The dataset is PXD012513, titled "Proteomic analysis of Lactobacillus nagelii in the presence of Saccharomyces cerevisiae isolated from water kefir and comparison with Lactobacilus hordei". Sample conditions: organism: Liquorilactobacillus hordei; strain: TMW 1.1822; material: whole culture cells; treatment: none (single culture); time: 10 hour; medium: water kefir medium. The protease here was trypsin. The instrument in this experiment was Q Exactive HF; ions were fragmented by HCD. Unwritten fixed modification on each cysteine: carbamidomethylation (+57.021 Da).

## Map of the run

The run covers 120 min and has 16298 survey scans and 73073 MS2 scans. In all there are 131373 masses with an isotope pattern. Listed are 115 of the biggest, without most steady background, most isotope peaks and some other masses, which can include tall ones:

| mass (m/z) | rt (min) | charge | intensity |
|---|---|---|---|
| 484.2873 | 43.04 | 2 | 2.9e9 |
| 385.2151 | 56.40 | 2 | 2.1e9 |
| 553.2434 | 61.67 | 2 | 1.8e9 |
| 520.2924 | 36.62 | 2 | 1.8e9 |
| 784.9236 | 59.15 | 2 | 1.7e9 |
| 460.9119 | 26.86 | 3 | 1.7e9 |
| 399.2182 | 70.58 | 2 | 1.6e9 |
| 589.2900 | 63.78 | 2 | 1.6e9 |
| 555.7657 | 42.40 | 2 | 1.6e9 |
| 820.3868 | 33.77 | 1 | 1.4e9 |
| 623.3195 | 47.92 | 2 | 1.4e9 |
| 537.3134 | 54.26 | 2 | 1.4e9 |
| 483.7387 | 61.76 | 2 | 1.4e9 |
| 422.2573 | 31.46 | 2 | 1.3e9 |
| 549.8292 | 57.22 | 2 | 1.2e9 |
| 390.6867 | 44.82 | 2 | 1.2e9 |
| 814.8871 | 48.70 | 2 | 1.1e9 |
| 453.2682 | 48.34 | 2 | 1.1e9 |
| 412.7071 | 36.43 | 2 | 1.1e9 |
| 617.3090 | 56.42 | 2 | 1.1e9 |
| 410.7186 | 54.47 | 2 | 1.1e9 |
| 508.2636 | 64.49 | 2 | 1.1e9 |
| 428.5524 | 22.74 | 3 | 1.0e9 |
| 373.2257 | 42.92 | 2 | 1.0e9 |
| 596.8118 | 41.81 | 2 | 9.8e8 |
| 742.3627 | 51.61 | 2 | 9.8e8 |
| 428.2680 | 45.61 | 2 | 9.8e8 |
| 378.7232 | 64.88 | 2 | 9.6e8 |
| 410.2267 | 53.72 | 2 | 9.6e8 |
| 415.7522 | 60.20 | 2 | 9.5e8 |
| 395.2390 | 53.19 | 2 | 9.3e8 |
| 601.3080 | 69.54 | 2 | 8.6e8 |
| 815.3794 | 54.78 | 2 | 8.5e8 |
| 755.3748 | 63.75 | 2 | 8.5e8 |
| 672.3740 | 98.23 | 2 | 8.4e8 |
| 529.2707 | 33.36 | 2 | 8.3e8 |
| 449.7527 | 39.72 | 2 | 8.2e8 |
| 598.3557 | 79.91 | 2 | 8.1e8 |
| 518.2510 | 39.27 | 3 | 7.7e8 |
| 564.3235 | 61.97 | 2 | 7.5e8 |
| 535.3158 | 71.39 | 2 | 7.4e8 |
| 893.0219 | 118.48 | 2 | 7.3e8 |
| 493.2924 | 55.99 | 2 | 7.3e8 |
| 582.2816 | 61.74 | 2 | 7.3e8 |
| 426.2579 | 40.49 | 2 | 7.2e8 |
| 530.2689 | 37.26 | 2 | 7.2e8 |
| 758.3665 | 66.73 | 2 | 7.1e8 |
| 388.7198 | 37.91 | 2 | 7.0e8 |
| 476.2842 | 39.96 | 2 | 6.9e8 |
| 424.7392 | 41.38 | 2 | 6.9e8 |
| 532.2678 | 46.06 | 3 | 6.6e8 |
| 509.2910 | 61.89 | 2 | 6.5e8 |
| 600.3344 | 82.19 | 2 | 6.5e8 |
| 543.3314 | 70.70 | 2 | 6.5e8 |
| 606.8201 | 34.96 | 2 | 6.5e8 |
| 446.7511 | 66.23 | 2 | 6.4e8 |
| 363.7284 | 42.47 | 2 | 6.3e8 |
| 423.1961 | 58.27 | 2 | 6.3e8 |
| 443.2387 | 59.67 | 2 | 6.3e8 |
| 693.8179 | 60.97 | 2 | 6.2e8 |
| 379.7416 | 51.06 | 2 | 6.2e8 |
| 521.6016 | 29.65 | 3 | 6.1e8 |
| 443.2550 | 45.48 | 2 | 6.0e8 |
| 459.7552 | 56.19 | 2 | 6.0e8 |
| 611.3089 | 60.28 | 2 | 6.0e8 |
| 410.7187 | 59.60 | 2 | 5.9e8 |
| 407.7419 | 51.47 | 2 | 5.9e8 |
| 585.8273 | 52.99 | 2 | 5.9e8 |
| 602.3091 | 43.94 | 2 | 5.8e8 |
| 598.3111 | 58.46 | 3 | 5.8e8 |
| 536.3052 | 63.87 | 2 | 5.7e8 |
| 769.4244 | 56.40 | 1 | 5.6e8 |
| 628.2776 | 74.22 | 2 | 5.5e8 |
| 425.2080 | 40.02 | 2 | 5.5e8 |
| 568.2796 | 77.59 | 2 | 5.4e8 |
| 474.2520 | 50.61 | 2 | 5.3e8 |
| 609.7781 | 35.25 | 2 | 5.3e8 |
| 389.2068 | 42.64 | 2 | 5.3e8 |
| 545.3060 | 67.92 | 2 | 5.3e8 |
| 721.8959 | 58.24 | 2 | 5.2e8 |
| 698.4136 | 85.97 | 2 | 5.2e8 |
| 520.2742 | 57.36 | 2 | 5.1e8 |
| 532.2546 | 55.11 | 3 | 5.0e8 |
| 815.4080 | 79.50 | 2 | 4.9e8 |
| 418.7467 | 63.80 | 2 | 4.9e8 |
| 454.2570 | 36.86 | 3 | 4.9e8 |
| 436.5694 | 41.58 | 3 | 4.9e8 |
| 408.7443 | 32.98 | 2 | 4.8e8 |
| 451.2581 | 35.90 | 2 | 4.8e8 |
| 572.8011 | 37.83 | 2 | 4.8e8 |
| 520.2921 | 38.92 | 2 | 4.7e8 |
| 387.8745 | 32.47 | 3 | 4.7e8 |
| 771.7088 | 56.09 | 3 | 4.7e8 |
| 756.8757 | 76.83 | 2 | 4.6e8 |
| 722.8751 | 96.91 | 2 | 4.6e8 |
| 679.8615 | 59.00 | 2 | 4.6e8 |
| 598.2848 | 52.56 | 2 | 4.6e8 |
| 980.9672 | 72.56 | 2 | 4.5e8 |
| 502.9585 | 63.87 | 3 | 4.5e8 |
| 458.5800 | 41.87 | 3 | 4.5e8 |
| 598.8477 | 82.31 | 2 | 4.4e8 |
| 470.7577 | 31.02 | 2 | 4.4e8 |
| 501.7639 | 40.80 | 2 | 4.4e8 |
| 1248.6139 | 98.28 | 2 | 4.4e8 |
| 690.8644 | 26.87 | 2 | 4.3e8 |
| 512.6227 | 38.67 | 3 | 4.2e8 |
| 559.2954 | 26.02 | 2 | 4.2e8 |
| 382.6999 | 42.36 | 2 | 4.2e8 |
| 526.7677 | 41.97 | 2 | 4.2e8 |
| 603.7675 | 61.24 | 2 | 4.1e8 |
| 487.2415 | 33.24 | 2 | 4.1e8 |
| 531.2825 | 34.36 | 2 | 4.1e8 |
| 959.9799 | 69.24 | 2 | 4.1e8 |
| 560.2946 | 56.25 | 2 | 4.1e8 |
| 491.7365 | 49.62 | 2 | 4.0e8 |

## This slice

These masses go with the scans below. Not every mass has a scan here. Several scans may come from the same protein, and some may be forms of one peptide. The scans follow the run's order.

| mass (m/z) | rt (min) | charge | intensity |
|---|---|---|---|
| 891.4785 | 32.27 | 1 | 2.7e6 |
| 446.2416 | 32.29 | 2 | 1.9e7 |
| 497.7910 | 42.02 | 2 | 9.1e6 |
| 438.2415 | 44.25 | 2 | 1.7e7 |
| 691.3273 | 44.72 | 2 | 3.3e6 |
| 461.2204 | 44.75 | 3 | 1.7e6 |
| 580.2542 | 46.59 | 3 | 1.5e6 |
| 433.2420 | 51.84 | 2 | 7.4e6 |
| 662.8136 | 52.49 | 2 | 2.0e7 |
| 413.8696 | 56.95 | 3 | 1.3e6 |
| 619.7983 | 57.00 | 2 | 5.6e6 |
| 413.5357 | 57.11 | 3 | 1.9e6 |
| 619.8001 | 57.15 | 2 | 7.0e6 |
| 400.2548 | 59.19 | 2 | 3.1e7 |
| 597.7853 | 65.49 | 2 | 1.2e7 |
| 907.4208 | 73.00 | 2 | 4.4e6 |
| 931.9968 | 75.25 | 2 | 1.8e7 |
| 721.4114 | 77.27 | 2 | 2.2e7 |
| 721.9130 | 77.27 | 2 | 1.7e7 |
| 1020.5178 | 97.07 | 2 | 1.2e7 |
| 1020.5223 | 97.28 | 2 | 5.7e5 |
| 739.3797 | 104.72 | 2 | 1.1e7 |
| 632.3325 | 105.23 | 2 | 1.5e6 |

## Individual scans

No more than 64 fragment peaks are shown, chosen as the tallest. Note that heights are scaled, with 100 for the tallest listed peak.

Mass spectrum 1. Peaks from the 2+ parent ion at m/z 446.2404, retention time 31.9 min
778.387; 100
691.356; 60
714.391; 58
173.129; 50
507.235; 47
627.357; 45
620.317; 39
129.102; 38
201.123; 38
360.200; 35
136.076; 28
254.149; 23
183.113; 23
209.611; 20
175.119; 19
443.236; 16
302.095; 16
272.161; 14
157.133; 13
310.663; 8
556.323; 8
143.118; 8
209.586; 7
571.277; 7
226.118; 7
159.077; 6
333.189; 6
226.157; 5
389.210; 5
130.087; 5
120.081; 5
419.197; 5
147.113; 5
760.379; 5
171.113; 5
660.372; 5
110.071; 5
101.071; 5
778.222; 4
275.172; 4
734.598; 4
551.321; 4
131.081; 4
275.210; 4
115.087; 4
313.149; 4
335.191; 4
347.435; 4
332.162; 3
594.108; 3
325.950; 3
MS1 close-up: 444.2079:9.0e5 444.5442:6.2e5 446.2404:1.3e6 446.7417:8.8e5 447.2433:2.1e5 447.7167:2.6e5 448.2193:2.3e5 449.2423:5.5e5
Best match: ISALM(+15.99)GQR, probability 99%
Assignments: 101.071 = immonium Q, 131.081 = int SA-CO, 159.077 = int SA, 173.129 = a2, 175.119 = y1, 183.113 = b2-H2O, 201.123 = b2, 254.149 = b3-H2O, 272.161 = b3, 310.663 = y5^2+, 332.162 = int ALM(+15.99), 360.200 = y3, 419.197 = int SALM(+15.99), 443.236 = y4-CH4SO, 507.235 = y4, 556.323 = y5-CH4SO, 620.317 = y5, 627.357 = y6-CH4SO, 691.356 = y6, 714.391 = y7-CH4SO, 760.379 = y7-H2O, 778.387 = y7

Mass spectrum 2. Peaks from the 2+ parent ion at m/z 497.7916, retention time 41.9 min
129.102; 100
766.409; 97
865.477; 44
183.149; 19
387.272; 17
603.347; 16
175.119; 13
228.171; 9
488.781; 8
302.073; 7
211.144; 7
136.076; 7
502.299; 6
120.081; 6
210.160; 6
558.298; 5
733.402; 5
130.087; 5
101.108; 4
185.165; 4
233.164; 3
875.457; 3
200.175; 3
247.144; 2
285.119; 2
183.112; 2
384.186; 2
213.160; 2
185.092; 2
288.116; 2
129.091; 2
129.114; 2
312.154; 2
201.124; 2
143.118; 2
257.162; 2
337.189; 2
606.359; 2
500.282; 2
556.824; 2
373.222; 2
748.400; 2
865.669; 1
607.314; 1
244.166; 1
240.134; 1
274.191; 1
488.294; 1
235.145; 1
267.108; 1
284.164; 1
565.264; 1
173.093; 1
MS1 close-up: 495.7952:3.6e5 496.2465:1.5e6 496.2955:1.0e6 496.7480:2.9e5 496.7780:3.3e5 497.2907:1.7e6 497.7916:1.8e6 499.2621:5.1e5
Best match: KVYTDLVR at M+1, probability 99%
Assignments: 101.108 = a1, 129.114 = immonium R, 136.076 = immonium Y, 175.119 = y1, 185.165 = int LV-CO, 200.175 = a2, 210.160 = b2-H2O, 211.144 = b2-NH3, 213.160 = int LV, 228.171 = b2, 257.162 = y2-NH3, 274.191 = y2, 373.222 = b3-H2O, 387.272 = y3, 488.781 = precursor-NH3^2+, 502.299 = y4, 603.347 = y5, 607.314 = b5, 748.400 = y6-H2O, 766.409 = y6, 865.477 = y7

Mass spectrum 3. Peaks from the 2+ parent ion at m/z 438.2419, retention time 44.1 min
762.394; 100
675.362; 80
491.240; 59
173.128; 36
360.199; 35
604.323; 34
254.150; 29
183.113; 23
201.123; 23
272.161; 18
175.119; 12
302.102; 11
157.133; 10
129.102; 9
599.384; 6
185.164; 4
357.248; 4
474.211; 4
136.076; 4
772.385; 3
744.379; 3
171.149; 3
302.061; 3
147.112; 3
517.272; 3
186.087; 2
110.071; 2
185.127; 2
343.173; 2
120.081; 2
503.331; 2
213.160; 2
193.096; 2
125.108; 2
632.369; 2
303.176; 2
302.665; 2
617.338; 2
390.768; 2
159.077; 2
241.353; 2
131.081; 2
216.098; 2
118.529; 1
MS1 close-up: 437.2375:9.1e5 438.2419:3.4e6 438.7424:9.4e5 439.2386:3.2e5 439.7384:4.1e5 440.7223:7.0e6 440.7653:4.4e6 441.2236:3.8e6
Compared with scan 1, this peptide measures about 16.00 Da lighter. Shared peaks include scan 1's b2, b3, y1 and y3. Moved by the same mass, divided by the ion's charge: scan 1's y4 to 491.240, y5 to 604.323, y5^2+ to 302.665, y6 to 675.362, y7 to 762.394.
Best match: ISALMGQR, probability 99%
Assignments: 131.081 = int SA-CO, 157.133 = int AL-CO, 159.077 = int SA, 173.128 = a2, 175.119 = y1, 183.113 = b2-H2O, 185.127 = int AL, 186.087 = int GQ, 201.123 = b2, 254.150 = b3-H2O, 272.161 = b3, 302.665 = y5^2+, 303.176 = y2, 343.173 = y3-NH3, 360.199 = y3, 474.211 = y4-NH3, 491.240 = y4, 604.323 = y5, 675.362 = y6, 744.379 = y7-H2O, 762.394 = y7

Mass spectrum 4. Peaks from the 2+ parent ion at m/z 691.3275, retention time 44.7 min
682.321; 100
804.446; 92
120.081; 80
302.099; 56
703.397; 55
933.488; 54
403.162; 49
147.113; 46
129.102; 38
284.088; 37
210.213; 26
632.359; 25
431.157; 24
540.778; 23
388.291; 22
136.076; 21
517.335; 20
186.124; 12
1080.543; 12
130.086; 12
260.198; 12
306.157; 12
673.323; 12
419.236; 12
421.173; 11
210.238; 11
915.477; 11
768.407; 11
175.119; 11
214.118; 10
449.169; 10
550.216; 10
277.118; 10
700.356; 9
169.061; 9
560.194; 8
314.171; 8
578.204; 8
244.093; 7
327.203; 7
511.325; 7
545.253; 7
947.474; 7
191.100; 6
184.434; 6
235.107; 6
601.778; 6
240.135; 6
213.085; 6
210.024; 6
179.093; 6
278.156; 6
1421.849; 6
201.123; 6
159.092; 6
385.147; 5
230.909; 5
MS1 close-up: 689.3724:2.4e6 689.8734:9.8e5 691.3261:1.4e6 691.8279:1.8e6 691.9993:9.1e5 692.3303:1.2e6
Best match: EGDFETADEKLK, probability 99%
Assignments: 120.081 = immonium F, 129.102 = y1-H2O, 130.086 = y1-NH3, 147.113 = y1, 169.061 = b2-H2O, 260.198 = y2, 277.118 = int FE, 284.088 = b3-H2O, 302.099 = b3, 388.291 = y3, 421.173 = a4, 431.157 = b4-H2O, 449.169 = b4, 517.335 = y4, 540.778 = y9^2+, 550.216 = a5, 560.194 = b5-H2O, 578.204 = b5, 632.359 = y5, 682.321 = precursor-H2O^2+, 703.397 = y6, 804.446 = y7, 915.477 = y8-H2O, 933.488 = y8, 1080.543 = y9

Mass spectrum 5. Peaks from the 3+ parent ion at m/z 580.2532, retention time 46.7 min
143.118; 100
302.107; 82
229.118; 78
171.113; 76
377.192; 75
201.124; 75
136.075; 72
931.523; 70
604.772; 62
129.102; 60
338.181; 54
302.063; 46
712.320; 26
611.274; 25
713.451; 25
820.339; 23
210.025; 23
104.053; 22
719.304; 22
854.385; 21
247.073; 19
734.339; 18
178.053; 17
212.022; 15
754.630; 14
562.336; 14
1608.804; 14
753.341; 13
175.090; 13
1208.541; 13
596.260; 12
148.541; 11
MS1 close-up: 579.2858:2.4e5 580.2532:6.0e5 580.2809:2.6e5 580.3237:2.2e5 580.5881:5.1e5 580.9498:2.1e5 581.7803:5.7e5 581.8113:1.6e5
Best match: VAMDNPEQTHDYYR, probability 99%
Assignments: 104.053 = immonium M, 136.075 = immonium Y, 143.118 = a2, 171.113 = b2, 247.073 = int MD, 338.181 = y2, 596.260 = y9-NH3^2+, 604.772 = y9^2+, 719.304 = y11^2+, 753.341 = y5, 820.339 = y13^2+, 854.385 = y6, 1208.541 = y9

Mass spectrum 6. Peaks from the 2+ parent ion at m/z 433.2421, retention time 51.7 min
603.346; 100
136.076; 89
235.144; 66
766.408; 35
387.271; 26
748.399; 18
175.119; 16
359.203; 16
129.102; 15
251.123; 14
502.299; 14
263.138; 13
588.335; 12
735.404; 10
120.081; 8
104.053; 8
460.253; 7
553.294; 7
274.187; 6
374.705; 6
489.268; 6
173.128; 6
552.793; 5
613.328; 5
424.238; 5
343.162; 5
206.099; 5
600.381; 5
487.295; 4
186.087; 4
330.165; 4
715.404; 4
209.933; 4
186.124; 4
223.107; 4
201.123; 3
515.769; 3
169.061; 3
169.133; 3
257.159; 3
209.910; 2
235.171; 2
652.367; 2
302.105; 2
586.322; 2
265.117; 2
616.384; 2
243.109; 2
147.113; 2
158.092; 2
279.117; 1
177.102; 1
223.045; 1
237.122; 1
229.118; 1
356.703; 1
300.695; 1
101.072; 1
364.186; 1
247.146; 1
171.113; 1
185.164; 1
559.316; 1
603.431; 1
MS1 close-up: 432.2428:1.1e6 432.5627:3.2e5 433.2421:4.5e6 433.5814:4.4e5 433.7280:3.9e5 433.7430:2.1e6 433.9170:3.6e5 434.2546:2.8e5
Best match: VYTDLVR, probability 99%
Assignments: 136.076 = immonium Y, 158.092 = y1-NH3, 175.119 = y1, 201.123 = int DL-CO, 229.118 = int DL, 235.144 = a2, 237.122 = int YT-CO, 257.159 = y2-NH3, 263.138 = b2, 265.117 = int YT, 274.187 = y2, 330.165 = int TDL, 364.186 = b3, 374.705 = y6-H2O^2+, 387.271 = y3, 424.238 = precursor-H2O^2+, 502.299 = y4, 586.322 = y5-NH3, 603.346 = y5, 748.399 = y6-H2O, 766.408 = y6

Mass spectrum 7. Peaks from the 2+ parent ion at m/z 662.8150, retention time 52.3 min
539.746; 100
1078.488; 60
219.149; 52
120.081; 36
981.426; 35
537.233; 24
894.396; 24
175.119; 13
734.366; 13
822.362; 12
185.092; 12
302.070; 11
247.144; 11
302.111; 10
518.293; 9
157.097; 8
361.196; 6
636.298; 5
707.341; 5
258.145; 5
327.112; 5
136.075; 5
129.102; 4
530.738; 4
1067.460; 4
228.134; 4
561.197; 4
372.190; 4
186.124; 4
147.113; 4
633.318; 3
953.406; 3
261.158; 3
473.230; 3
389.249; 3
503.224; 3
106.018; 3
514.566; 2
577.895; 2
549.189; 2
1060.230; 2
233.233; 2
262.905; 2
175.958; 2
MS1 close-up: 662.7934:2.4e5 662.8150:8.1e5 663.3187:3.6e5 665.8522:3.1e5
Best match: FVPSCTDETLR, probability 99%
Assignments: 120.081 = immonium F, 157.097 = int PS-CO, 175.119 = y1, 185.092 = int PS, 219.149 = a2, 247.144 = b2, 389.249 = y3, 518.293 = y4, 530.738 = y9-H2O^2+, 539.746 = y9^2+, 561.197 = int PSCTD, 633.318 = y5, 734.366 = y6, 894.396 = y7, 981.426 = y8, 1078.488 = y9
Likely interfering peptide: SGINMDAVGEM(+15.99)GK (2+, m/z 662.80): 147.113 = y1, 258.145 = b3, 372.190 = b4, 503.224 = b5, 537.233 = y5, 636.298 = y6, 707.341 = y7, 822.362 = y8, 953.406 = y9

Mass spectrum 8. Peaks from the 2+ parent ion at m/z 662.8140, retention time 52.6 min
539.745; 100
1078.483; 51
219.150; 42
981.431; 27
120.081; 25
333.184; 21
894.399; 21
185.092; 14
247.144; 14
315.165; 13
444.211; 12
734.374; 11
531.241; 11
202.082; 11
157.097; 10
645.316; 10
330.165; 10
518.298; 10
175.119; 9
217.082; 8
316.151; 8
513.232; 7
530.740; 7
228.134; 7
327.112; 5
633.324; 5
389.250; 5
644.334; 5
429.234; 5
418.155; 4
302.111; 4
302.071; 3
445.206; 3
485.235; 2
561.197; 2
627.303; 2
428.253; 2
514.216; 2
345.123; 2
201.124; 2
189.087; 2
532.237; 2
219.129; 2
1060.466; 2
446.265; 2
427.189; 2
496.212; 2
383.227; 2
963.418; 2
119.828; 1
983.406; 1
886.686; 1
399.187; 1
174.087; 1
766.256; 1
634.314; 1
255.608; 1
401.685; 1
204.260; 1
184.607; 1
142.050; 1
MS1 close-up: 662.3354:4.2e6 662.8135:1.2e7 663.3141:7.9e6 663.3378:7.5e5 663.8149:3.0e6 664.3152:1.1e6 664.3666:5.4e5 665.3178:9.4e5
The same precursor as scan 7 and at about the same time. The peaks in common include that scan's y3, y4, y5, y6, y7, y8, y9 and y9^2+.
Best match: FVPSCTDETLR, probability 99%
Assignments: 120.081 = immonium F, 157.097 = int PS-CO, 175.119 = y1, 185.092 = int PS, 189.087 = int TD-CO, 217.082 = int TD, 219.150 = a2, 247.144 = b2, 327.112 = int PSC-H2O, 345.123 = int PSC, 389.250 = y3, 518.298 = y4, 530.740 = y9-H2O^2+, 539.745 = y9^2+, 561.197 = int PSCTD, 633.324 = y5, 734.374 = y6, 894.399 = y7, 963.418 = y8-H2O, 981.431 = y8, 1060.466 = y9-H2O, 1078.483 = y9

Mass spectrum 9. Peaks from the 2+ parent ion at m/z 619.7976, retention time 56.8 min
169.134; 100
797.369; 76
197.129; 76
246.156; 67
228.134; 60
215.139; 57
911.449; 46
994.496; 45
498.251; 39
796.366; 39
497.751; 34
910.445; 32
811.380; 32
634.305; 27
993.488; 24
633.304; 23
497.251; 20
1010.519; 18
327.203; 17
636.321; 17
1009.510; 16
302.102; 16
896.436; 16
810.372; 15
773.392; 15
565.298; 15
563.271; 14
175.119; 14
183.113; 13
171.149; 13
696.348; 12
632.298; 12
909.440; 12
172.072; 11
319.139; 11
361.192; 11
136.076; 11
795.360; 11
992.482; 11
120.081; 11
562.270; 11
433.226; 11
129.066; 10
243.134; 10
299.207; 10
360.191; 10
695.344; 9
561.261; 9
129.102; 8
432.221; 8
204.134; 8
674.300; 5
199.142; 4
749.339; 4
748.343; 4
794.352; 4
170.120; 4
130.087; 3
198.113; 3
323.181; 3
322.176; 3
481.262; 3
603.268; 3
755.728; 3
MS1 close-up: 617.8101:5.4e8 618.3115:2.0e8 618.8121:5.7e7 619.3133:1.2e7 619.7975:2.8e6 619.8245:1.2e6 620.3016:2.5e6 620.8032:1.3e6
Best match: GNFFHAPTYGK, probability 90%
Assignments: 120.081 = immonium F, 129.102 = y1-H2O, 130.087 = y1-NH3, 136.076 = immonium Y, 172.072 = b2, 204.134 = y2, 319.139 = b3, 565.298 = y5, 603.268 = b5, 674.300 = b6, 773.392 = y7

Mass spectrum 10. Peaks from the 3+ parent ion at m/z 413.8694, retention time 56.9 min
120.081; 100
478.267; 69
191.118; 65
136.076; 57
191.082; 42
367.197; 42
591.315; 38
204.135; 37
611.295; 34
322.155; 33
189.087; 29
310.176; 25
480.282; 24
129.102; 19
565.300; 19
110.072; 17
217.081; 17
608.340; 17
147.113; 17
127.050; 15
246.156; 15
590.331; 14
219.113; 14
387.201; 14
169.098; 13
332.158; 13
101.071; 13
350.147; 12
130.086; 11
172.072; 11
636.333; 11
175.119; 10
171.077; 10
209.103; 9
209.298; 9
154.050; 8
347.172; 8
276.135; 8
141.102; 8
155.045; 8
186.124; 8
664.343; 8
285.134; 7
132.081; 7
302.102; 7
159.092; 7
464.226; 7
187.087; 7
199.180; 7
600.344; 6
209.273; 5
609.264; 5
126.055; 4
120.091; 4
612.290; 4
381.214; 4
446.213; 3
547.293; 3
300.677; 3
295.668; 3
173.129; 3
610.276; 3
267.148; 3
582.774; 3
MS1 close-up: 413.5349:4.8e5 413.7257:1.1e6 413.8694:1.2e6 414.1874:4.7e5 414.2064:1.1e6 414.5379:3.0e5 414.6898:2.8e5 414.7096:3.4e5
Best match: GNFFHAPTYGK at M+1, probability 99%
Assignments: 110.072 = immonium H, 120.081 = immonium F, 129.102 = y1-H2O, 130.086 = y1-NH3, 136.076 = immonium Y, 147.113 = y1, 155.045 = b2-NH3, 172.072 = b2, 186.124 = y2-H2O, 204.135 = y2, 367.197 = y3, 387.201 = y7^2+, 547.293 = y5-H2O, 565.300 = y5, 582.774 = y10-NH3^2+, 636.333 = y6

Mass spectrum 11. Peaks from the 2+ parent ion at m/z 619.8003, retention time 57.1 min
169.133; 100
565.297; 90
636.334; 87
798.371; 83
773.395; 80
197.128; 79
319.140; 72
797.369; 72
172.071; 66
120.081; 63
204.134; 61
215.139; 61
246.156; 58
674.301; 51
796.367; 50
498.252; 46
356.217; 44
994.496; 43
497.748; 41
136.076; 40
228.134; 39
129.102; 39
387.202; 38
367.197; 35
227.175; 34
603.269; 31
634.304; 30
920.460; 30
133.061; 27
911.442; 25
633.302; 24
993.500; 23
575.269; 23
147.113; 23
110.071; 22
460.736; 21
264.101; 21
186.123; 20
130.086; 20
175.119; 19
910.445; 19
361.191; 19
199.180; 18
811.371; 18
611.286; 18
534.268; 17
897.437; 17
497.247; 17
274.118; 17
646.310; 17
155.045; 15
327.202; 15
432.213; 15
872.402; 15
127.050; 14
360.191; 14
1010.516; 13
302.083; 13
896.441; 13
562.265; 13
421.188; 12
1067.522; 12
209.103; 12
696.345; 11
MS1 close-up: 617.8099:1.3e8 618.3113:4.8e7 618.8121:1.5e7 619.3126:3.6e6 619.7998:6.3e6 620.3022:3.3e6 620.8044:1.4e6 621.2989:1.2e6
Same precursor as scan 9 and at about the same time. Recurring here: scan 9's b2, b3, b5, b6, y2, y5 and y7.
Best match: GNFFHAPTYGK, probability 99%
Assignments: 110.071 = immonium H, 120.081 = immonium F, 129.102 = y1-H2O, 130.086 = y1-NH3, 136.076 = immonium Y, 147.113 = y1, 155.045 = b2-NH3, 172.071 = b2, 186.123 = y2-H2O, 204.134 = y2, 209.103 = int HA, 319.140 = b3, 367.197 = y3, 387.202 = y7^2+, 460.736 = y8^2+, 534.268 = y9^2+, 565.297 = y5, 575.269 = a5, 603.269 = b5, 611.286 = precursor-NH3^2+, 636.334 = y6, 646.310 = a6, 674.301 = b6, 773.395 = y7, 872.402 = b8, 920.460 = y8, 1067.522 = y9

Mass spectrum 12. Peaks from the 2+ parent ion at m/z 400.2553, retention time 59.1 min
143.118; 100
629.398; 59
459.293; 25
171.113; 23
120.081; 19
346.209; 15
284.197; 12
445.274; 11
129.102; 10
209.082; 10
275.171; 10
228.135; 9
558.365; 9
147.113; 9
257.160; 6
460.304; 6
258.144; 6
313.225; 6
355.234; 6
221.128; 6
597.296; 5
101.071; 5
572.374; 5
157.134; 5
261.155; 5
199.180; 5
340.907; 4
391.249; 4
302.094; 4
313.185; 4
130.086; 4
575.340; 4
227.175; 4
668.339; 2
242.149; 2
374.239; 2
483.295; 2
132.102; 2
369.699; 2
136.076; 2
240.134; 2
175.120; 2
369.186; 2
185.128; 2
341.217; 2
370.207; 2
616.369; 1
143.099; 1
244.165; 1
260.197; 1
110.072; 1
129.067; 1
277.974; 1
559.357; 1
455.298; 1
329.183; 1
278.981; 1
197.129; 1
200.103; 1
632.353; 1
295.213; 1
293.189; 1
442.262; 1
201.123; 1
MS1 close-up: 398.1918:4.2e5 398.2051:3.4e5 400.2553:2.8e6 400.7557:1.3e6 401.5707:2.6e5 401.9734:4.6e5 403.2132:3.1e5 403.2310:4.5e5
Best match: GLGILAQK, probability 99%
Assignments: 101.071 = immonium Q, 129.102 = y1-H2O, 130.086 = y1-NH3, 143.118 = a2, 147.113 = y1, 157.134 = int LA-CO, 171.113 = b2, 185.128 = int LA, 199.180 = int IL-CO, 200.103 = int AQ, 227.175 = int IL, 228.135 = b3, 257.160 = y2-H2O, 258.144 = y2-NH3, 275.171 = y2, 284.197 = int LGI, 313.185 = int LAQ, 313.225 = a4, 329.183 = y3-NH3, 341.217 = b4, 346.209 = y3, 355.234 = int GILA, 391.249 = precursor-H2O^2+, 442.262 = y4-NH3, 459.293 = y4, 572.374 = y5, 629.398 = y6

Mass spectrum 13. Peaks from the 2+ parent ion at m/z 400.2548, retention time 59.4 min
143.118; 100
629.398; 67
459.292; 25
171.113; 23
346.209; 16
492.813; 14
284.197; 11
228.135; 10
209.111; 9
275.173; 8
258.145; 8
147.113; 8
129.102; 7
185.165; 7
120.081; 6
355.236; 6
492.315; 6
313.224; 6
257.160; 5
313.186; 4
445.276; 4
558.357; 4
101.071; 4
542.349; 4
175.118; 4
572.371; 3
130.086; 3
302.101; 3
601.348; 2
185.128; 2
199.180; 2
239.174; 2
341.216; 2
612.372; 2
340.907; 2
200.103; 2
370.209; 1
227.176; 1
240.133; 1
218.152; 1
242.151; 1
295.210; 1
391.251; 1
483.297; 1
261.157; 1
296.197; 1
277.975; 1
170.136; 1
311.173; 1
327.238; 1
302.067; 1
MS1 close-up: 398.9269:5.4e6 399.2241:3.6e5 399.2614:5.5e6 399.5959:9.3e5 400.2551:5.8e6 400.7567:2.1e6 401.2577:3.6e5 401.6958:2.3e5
The same precursor as scan 12 and at about the same time. The peaks in common include scan 12's b3, b4, y1, y2, y3, y4, y5 and y6.
Best match: GLGILAQK, probability 99%
Assignments: 101.071 = immonium Q, 129.102 = y1-H2O, 130.086 = y1-NH3, 143.118 = a2, 147.113 = y1, 171.113 = b2, 185.128 = int LA, 199.180 = int IL-CO, 200.103 = int AQ, 227.176 = int IL, 228.135 = b3, 257.160 = y2-H2O, 258.145 = y2-NH3, 275.173 = y2, 284.197 = int LGI, 313.186 = int LAQ, 313.224 = a4, 341.216 = b4, 346.209 = y3, 355.236 = int GILA, 391.251 = precursor-H2O^2+, 459.292 = y4, 572.371 = y5, 612.372 = y6-NH3, 629.398 = y6

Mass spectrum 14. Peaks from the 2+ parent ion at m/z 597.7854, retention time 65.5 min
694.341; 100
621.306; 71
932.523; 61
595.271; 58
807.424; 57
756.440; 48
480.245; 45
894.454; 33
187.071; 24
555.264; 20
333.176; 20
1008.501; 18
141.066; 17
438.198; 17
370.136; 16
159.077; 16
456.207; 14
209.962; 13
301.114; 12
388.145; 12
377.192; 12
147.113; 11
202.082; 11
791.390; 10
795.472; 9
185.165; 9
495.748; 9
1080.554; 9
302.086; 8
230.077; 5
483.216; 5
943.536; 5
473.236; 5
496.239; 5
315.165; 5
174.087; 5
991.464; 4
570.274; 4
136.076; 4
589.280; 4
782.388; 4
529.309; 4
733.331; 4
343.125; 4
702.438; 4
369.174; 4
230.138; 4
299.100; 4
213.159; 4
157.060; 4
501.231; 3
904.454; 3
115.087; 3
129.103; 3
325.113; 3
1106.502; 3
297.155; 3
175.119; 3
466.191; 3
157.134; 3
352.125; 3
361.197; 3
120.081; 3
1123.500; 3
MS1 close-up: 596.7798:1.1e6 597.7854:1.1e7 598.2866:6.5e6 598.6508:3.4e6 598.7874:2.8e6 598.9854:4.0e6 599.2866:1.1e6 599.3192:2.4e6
Best match: ADNSLVDFGEK, probability 99%
Assignments: 120.081 = immonium F, 129.103 = y1-H2O, 147.113 = y1, 159.077 = a2, 174.087 = int NS-CO, 185.165 = int LV-CO, 187.071 = b2, 202.082 = int NS, 213.159 = int LV, 230.077 = int DN, 301.114 = b3, 315.165 = y3-H2O, 333.176 = y3, 370.136 = b4-H2O, 388.145 = b4, 473.236 = a5, 480.245 = y4, 483.216 = b5-H2O, 495.748 = y9-H2O^2+, 496.239 = y9-NH3^2+, 501.231 = b5, 595.271 = y5, 694.341 = y6, 807.424 = y7, 894.454 = y8, 991.464 = y9-NH3, 1008.501 = y9, 1106.502 = y10-NH3

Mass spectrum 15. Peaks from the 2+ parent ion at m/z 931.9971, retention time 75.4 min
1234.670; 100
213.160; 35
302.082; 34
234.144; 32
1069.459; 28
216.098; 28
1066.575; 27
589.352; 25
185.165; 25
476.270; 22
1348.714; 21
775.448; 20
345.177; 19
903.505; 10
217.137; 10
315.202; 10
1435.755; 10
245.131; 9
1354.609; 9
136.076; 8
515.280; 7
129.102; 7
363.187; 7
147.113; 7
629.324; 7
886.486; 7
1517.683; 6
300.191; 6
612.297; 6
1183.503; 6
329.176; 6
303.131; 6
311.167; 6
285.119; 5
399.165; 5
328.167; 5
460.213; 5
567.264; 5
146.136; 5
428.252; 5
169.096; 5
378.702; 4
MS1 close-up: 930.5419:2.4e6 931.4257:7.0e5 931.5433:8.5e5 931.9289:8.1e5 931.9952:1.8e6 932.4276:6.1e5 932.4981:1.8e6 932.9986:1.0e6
Best match: VLSQSNPAYQSVLLESK, probability 99%
Assignments: 129.102 = y1-H2O, 136.076 = immonium Y, 147.113 = y1, 169.096 = int PA, 185.165 = a2, 213.160 = b2, 216.098 = int SQ, 234.144 = y2, 285.119 = int SQS-H2O, 300.191 = b3, 303.131 = int SQS, 345.177 = y3-H2O, 363.187 = y3, 428.252 = b4, 476.270 = y4, 515.280 = b5, 589.352 = y5, 612.297 = b6-NH3, 629.324 = b6, 775.448 = y7, 886.486 = y8-NH3, 903.505 = y8, 1066.575 = y9, 1234.670 = y11, 1348.714 = y12, 1435.755 = y13

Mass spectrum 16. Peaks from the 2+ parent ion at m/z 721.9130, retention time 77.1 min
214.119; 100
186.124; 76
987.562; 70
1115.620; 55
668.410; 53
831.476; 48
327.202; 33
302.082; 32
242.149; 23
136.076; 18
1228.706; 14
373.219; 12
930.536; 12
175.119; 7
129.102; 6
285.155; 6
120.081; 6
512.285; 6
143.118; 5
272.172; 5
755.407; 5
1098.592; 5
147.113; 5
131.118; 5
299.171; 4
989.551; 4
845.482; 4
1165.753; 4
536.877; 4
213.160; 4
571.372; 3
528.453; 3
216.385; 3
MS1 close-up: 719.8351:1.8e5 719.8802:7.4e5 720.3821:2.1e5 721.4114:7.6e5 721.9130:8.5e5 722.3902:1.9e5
Best match: NVIQGVYPVVTPR at M+1, probability 99%
Assignments: 136.076 = immonium Y, 175.119 = y1, 186.124 = a2, 213.160 = int VI, 214.119 = b2, 242.149 = int IQ, 272.172 = y2, 285.155 = int QGV, 299.171 = int IQG, 327.202 = b3, 373.219 = y3, 512.285 = b5, 668.410 = y6, 831.476 = y7, 930.536 = y8, 987.562 = y9, 1098.592 = y10-NH3, 1115.620 = y10, 1228.706 = y11

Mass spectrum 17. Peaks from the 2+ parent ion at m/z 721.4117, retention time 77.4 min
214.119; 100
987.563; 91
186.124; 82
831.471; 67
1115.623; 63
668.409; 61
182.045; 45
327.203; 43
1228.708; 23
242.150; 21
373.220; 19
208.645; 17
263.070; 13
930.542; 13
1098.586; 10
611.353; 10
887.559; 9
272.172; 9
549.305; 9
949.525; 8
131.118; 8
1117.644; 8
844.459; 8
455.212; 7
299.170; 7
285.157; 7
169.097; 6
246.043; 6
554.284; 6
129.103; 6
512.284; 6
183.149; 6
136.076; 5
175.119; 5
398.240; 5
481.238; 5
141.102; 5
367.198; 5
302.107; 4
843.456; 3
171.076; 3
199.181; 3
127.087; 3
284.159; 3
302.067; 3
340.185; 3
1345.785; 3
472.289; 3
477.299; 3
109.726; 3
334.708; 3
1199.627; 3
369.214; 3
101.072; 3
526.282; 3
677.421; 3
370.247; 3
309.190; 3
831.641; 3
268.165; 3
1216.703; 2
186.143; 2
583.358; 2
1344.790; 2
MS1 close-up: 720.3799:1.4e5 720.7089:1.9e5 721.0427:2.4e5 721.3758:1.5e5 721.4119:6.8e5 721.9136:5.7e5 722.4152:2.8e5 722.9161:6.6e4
Best match: NVIQGVYPVVTPR, probability 99%
Assignments: 101.072 = immonium Q, 136.076 = immonium Y, 175.119 = y1, 186.124 = a2, 214.119 = b2, 242.150 = int IQ, 272.172 = y2, 285.157 = int QGV, 299.170 = int IQG, 309.190 = b3-H2O, 327.203 = b3, 334.708 = y6^2+, 373.220 = y3, 398.240 = int VIQG, 472.289 = y4, 512.284 = b5, 549.305 = y10-H2O^2+, 583.358 = a6, 611.353 = b6, 668.409 = y6, 831.471 = y7, 930.542 = y8, 987.563 = y9, 1098.586 = y10-NH3, 1115.623 = y10, 1228.708 = y11

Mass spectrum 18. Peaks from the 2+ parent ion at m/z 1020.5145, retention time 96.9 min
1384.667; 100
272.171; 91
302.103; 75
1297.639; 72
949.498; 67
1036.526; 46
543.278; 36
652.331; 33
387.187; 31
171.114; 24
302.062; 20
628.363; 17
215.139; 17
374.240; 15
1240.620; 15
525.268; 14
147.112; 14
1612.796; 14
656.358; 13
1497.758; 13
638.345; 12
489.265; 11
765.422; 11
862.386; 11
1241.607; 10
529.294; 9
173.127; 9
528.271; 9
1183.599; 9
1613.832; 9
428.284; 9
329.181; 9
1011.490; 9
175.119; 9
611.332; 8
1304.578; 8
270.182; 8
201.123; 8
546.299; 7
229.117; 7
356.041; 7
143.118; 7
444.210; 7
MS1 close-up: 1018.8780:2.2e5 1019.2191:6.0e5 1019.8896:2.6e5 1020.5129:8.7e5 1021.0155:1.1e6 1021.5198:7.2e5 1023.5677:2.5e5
Best match: VGLGTDISGGFSPSLYDNIK, probability 99%
Assignments: 143.118 = int GL-CO, 147.112 = y1, 171.114 = int GL, 173.127 = int IS-CO, 201.123 = int IS, 229.117 = int DI, 270.182 = b3, 329.181 = int GLGT, 374.240 = y3, 387.187 = int LGTD, 489.265 = y4, 525.268 = b6-H2O, 543.278 = b6, 628.363 = a7, 638.345 = b7-H2O, 652.331 = y5, 656.358 = b7, 765.422 = y6, 949.498 = y8, 1036.526 = y9, 1183.599 = y10, 1240.620 = y11, 1297.639 = y12, 1384.667 = y13, 1497.758 = y14, 1612.796 = y15

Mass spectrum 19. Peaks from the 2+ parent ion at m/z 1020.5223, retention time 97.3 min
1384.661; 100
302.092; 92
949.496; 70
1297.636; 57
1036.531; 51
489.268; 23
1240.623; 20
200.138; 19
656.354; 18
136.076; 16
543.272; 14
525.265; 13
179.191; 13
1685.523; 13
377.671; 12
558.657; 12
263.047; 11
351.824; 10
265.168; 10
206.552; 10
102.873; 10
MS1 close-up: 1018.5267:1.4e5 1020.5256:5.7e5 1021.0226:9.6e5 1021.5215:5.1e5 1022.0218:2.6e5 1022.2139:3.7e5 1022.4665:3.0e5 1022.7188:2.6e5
The same precursor as scan 18 and at about the same time. The peaks in common include that scan's b6, b7, y4, y8, y9, y11, y12 and y13.
Best match: VGLGTDISGGFSPSLYDNIK, probability 90%
Assignments: 136.076 = immonium Y, 489.268 = y4, 525.265 = b6-H2O, 543.272 = b6, 656.354 = b7, 949.496 = y8, 1036.531 = y9, 1240.623 = y11, 1297.636 = y12, 1384.661 = y13

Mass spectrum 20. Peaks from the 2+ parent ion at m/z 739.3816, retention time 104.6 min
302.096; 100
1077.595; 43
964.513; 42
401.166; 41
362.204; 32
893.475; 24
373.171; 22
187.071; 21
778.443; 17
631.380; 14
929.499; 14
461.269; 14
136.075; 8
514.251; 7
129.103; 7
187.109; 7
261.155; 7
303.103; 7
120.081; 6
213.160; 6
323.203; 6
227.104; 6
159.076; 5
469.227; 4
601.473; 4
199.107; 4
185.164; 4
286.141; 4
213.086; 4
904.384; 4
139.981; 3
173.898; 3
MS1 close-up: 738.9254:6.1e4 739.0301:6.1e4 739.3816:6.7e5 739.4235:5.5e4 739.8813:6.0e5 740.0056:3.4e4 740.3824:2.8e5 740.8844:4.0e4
Best match: DADVLADFGLVTNK, probability 99%
Assignments: 120.081 = immonium F, 129.103 = y1-H2O, 159.076 = a2, 185.164 = int VL-CO, 187.071 = b2, 213.160 = int VL, 261.155 = y2, 286.141 = int ADV, 302.096 = b3, 362.204 = y3, 373.171 = a4, 401.166 = b4, 461.269 = y4, 514.251 = b5, 631.380 = y6, 778.443 = y7, 893.475 = y8, 964.513 = y9, 1077.595 = y10

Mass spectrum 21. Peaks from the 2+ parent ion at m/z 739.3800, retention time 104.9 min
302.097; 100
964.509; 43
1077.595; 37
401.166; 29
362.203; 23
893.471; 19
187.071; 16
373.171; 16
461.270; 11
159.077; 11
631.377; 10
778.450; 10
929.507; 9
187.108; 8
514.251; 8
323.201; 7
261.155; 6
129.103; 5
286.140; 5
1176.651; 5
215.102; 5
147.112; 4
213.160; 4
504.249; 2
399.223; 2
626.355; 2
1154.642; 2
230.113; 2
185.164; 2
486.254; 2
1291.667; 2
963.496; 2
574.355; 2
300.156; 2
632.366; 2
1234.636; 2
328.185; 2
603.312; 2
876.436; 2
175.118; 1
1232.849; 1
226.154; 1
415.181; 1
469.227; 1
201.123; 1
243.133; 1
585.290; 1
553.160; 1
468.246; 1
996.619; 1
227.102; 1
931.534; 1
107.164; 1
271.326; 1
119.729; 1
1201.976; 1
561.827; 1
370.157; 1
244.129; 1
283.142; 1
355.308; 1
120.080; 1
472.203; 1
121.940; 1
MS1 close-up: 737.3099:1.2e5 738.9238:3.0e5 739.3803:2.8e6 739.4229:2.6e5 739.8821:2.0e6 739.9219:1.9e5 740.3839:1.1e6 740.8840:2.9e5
Same precursor as scan 20 and at about the same time. The peaks in common include that scan's y2, y3, y4, y6, y7, y8, y9 and y10.
Best match: DADVLADFGLVTNK, probability 99%
Assignments: 120.080 = immonium F, 129.103 = y1-H2O, 147.112 = y1, 159.077 = a2, 185.164 = int VL-CO, 187.071 = b2, 187.108 = int DV-CO, 201.123 = int VT, 213.160 = int VL, 215.102 = int DV, 244.129 = y2-NH3, 261.155 = y2, 286.140 = int ADV, 300.156 = int LAD, 302.097 = b3, 328.185 = int DVL, 362.203 = y3, 373.171 = a4, 399.223 = int ADVL, 401.166 = b4, 461.270 = y4, 486.254 = a5, 514.251 = b5, 574.355 = y5, 585.290 = b6, 631.377 = y6, 778.450 = y7, 893.471 = y8, 964.509 = y9, 1077.595 = y10, 1176.651 = y11

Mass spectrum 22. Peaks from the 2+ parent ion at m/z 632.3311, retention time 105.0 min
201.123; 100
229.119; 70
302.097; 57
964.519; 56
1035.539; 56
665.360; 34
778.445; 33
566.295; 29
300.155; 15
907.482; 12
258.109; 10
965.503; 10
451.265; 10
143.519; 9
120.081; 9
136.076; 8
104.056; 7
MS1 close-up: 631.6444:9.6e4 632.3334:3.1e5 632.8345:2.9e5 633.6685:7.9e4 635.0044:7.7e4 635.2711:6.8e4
Best match: DLAGELVDLYR, probability 99%
Assignments: 136.076 = immonium Y, 201.123 = a2, 229.119 = b2, 258.109 = int AGE, 300.155 = b3, 451.265 = y3, 566.295 = y4, 665.360 = y5, 778.445 = y6, 907.482 = y7, 964.519 = y8, 1035.539 = y9

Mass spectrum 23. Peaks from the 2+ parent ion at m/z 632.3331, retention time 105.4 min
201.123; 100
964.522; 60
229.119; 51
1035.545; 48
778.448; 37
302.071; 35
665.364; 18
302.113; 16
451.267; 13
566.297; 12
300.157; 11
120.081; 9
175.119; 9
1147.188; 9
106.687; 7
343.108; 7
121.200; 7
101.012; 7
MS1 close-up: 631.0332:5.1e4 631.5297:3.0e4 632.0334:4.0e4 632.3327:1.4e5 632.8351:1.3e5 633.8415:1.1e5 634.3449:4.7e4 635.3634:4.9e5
The same precursor as scan 22 and at about the same time. Recurring here: scan 22's b2, b3, y3, y4, y5, y6, y8 and y9.
Best match: DLAGELVDLYR, probability 99%
Assignments: 175.119 = y1, 201.123 = a2, 229.119 = b2, 300.157 = b3, 451.267 = y3, 566.297 = y4, 665.364 = y5, 778.448 = y6, 964.522 = y8, 1035.545 = y9

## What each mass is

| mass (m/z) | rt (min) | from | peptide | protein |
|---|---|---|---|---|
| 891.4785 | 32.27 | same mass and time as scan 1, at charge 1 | ISALM(+15.99)GQR | Guanine deaminase (A0A3Q8CA90) |
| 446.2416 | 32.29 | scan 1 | ISALM(+15.99)GQR | Guanine deaminase (A0A3Q8CA90) |
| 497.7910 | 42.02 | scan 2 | KVYTDLVR at M+1 | Guanine deaminase (A0A3Q8CA90) |
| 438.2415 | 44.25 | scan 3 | ISALMGQR | Guanine deaminase (A0A3Q8CA90) |
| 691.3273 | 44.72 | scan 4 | EGDFETADEKLK | PTS cellobiose transporter subunit IIA (A0A3S6QMB2) |
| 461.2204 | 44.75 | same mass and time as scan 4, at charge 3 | EGDFETADEKLK | PTS cellobiose transporter subunit IIA (A0A3S6QMB2) |
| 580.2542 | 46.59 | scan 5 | VAMDNPEQTHDYYR | Guanine deaminase (A0A3Q8CA90) |
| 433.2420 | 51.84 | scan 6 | VYTDLVR | Guanine deaminase (A0A3Q8CA90) |
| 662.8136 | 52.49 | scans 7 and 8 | FVPSCTDETLR | Guanine deaminase (A0A3Q8CA90) |
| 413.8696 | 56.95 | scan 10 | GNFFHAPTYGK at M+1 | Guanine deaminase (A0A3Q8CA90) |
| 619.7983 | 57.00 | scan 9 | GNFFHAPTYGK | Guanine deaminase (A0A3Q8CA90) |
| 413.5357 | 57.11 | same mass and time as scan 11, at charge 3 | GNFFHAPTYGK | Guanine deaminase (A0A3Q8CA90) |
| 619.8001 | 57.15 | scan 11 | GNFFHAPTYGK | Guanine deaminase (A0A3Q8CA90) |
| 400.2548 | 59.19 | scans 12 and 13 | GLGILAQK | Guanine deaminase (A0A3Q8CA90) |
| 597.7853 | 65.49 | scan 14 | ADNSLVDFGEK | Guanine deaminase (A0A3Q8CA90) |
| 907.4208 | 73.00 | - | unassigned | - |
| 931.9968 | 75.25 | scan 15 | VLSQSNPAYQSVLLESK | Guanine deaminase (A0A3Q8CA90) |
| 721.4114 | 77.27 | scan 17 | NVIQGVYPVVTPR | Guanine deaminase (A0A3Q8CA90) |
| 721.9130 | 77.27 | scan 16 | NVIQGVYPVVTPR at M+1 | Guanine deaminase (A0A3Q8CA90) |
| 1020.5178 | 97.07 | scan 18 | VGLGTDISGGFSPSLYDNIK | Guanine deaminase (A0A3Q8CA90) |
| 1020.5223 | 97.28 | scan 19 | VGLGTDISGGFSPSLYDNIK | Guanine deaminase (A0A3Q8CA90) |
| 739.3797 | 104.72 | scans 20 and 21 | DADVLADFGLVTNK | Guanine deaminase (A0A3Q8CA90) |
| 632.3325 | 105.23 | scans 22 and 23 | DLAGELVDLYR | PTS cellobiose transporter subunit IIA (A0A3S6QMB2) |

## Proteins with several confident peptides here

- Scans 1, 2, 3, 5, 6, 7, 8, 9, 10, 11, 12, 13, 14, 15, 16, 17, 18, 19, 20 and 21: 12 peptides of Guanine deaminase (BSQ49_09050, A0A3Q8CA90, Liquorilactobacillus hordei). These scans cover residues 9-19, 39-66, 116-123, 150-157, 163-176, 200-231, 258-271 and 322-341 of its 450 residues.
- Scans 4, 22 and 23: 2 peptides of PTS cellobiose transporter subunit IIA (BSQ49_01220, A0A3S6QMB2, Liquorilactobacillus hordei). These scans cover residues 32-43 and 90-100 of its 106 residues.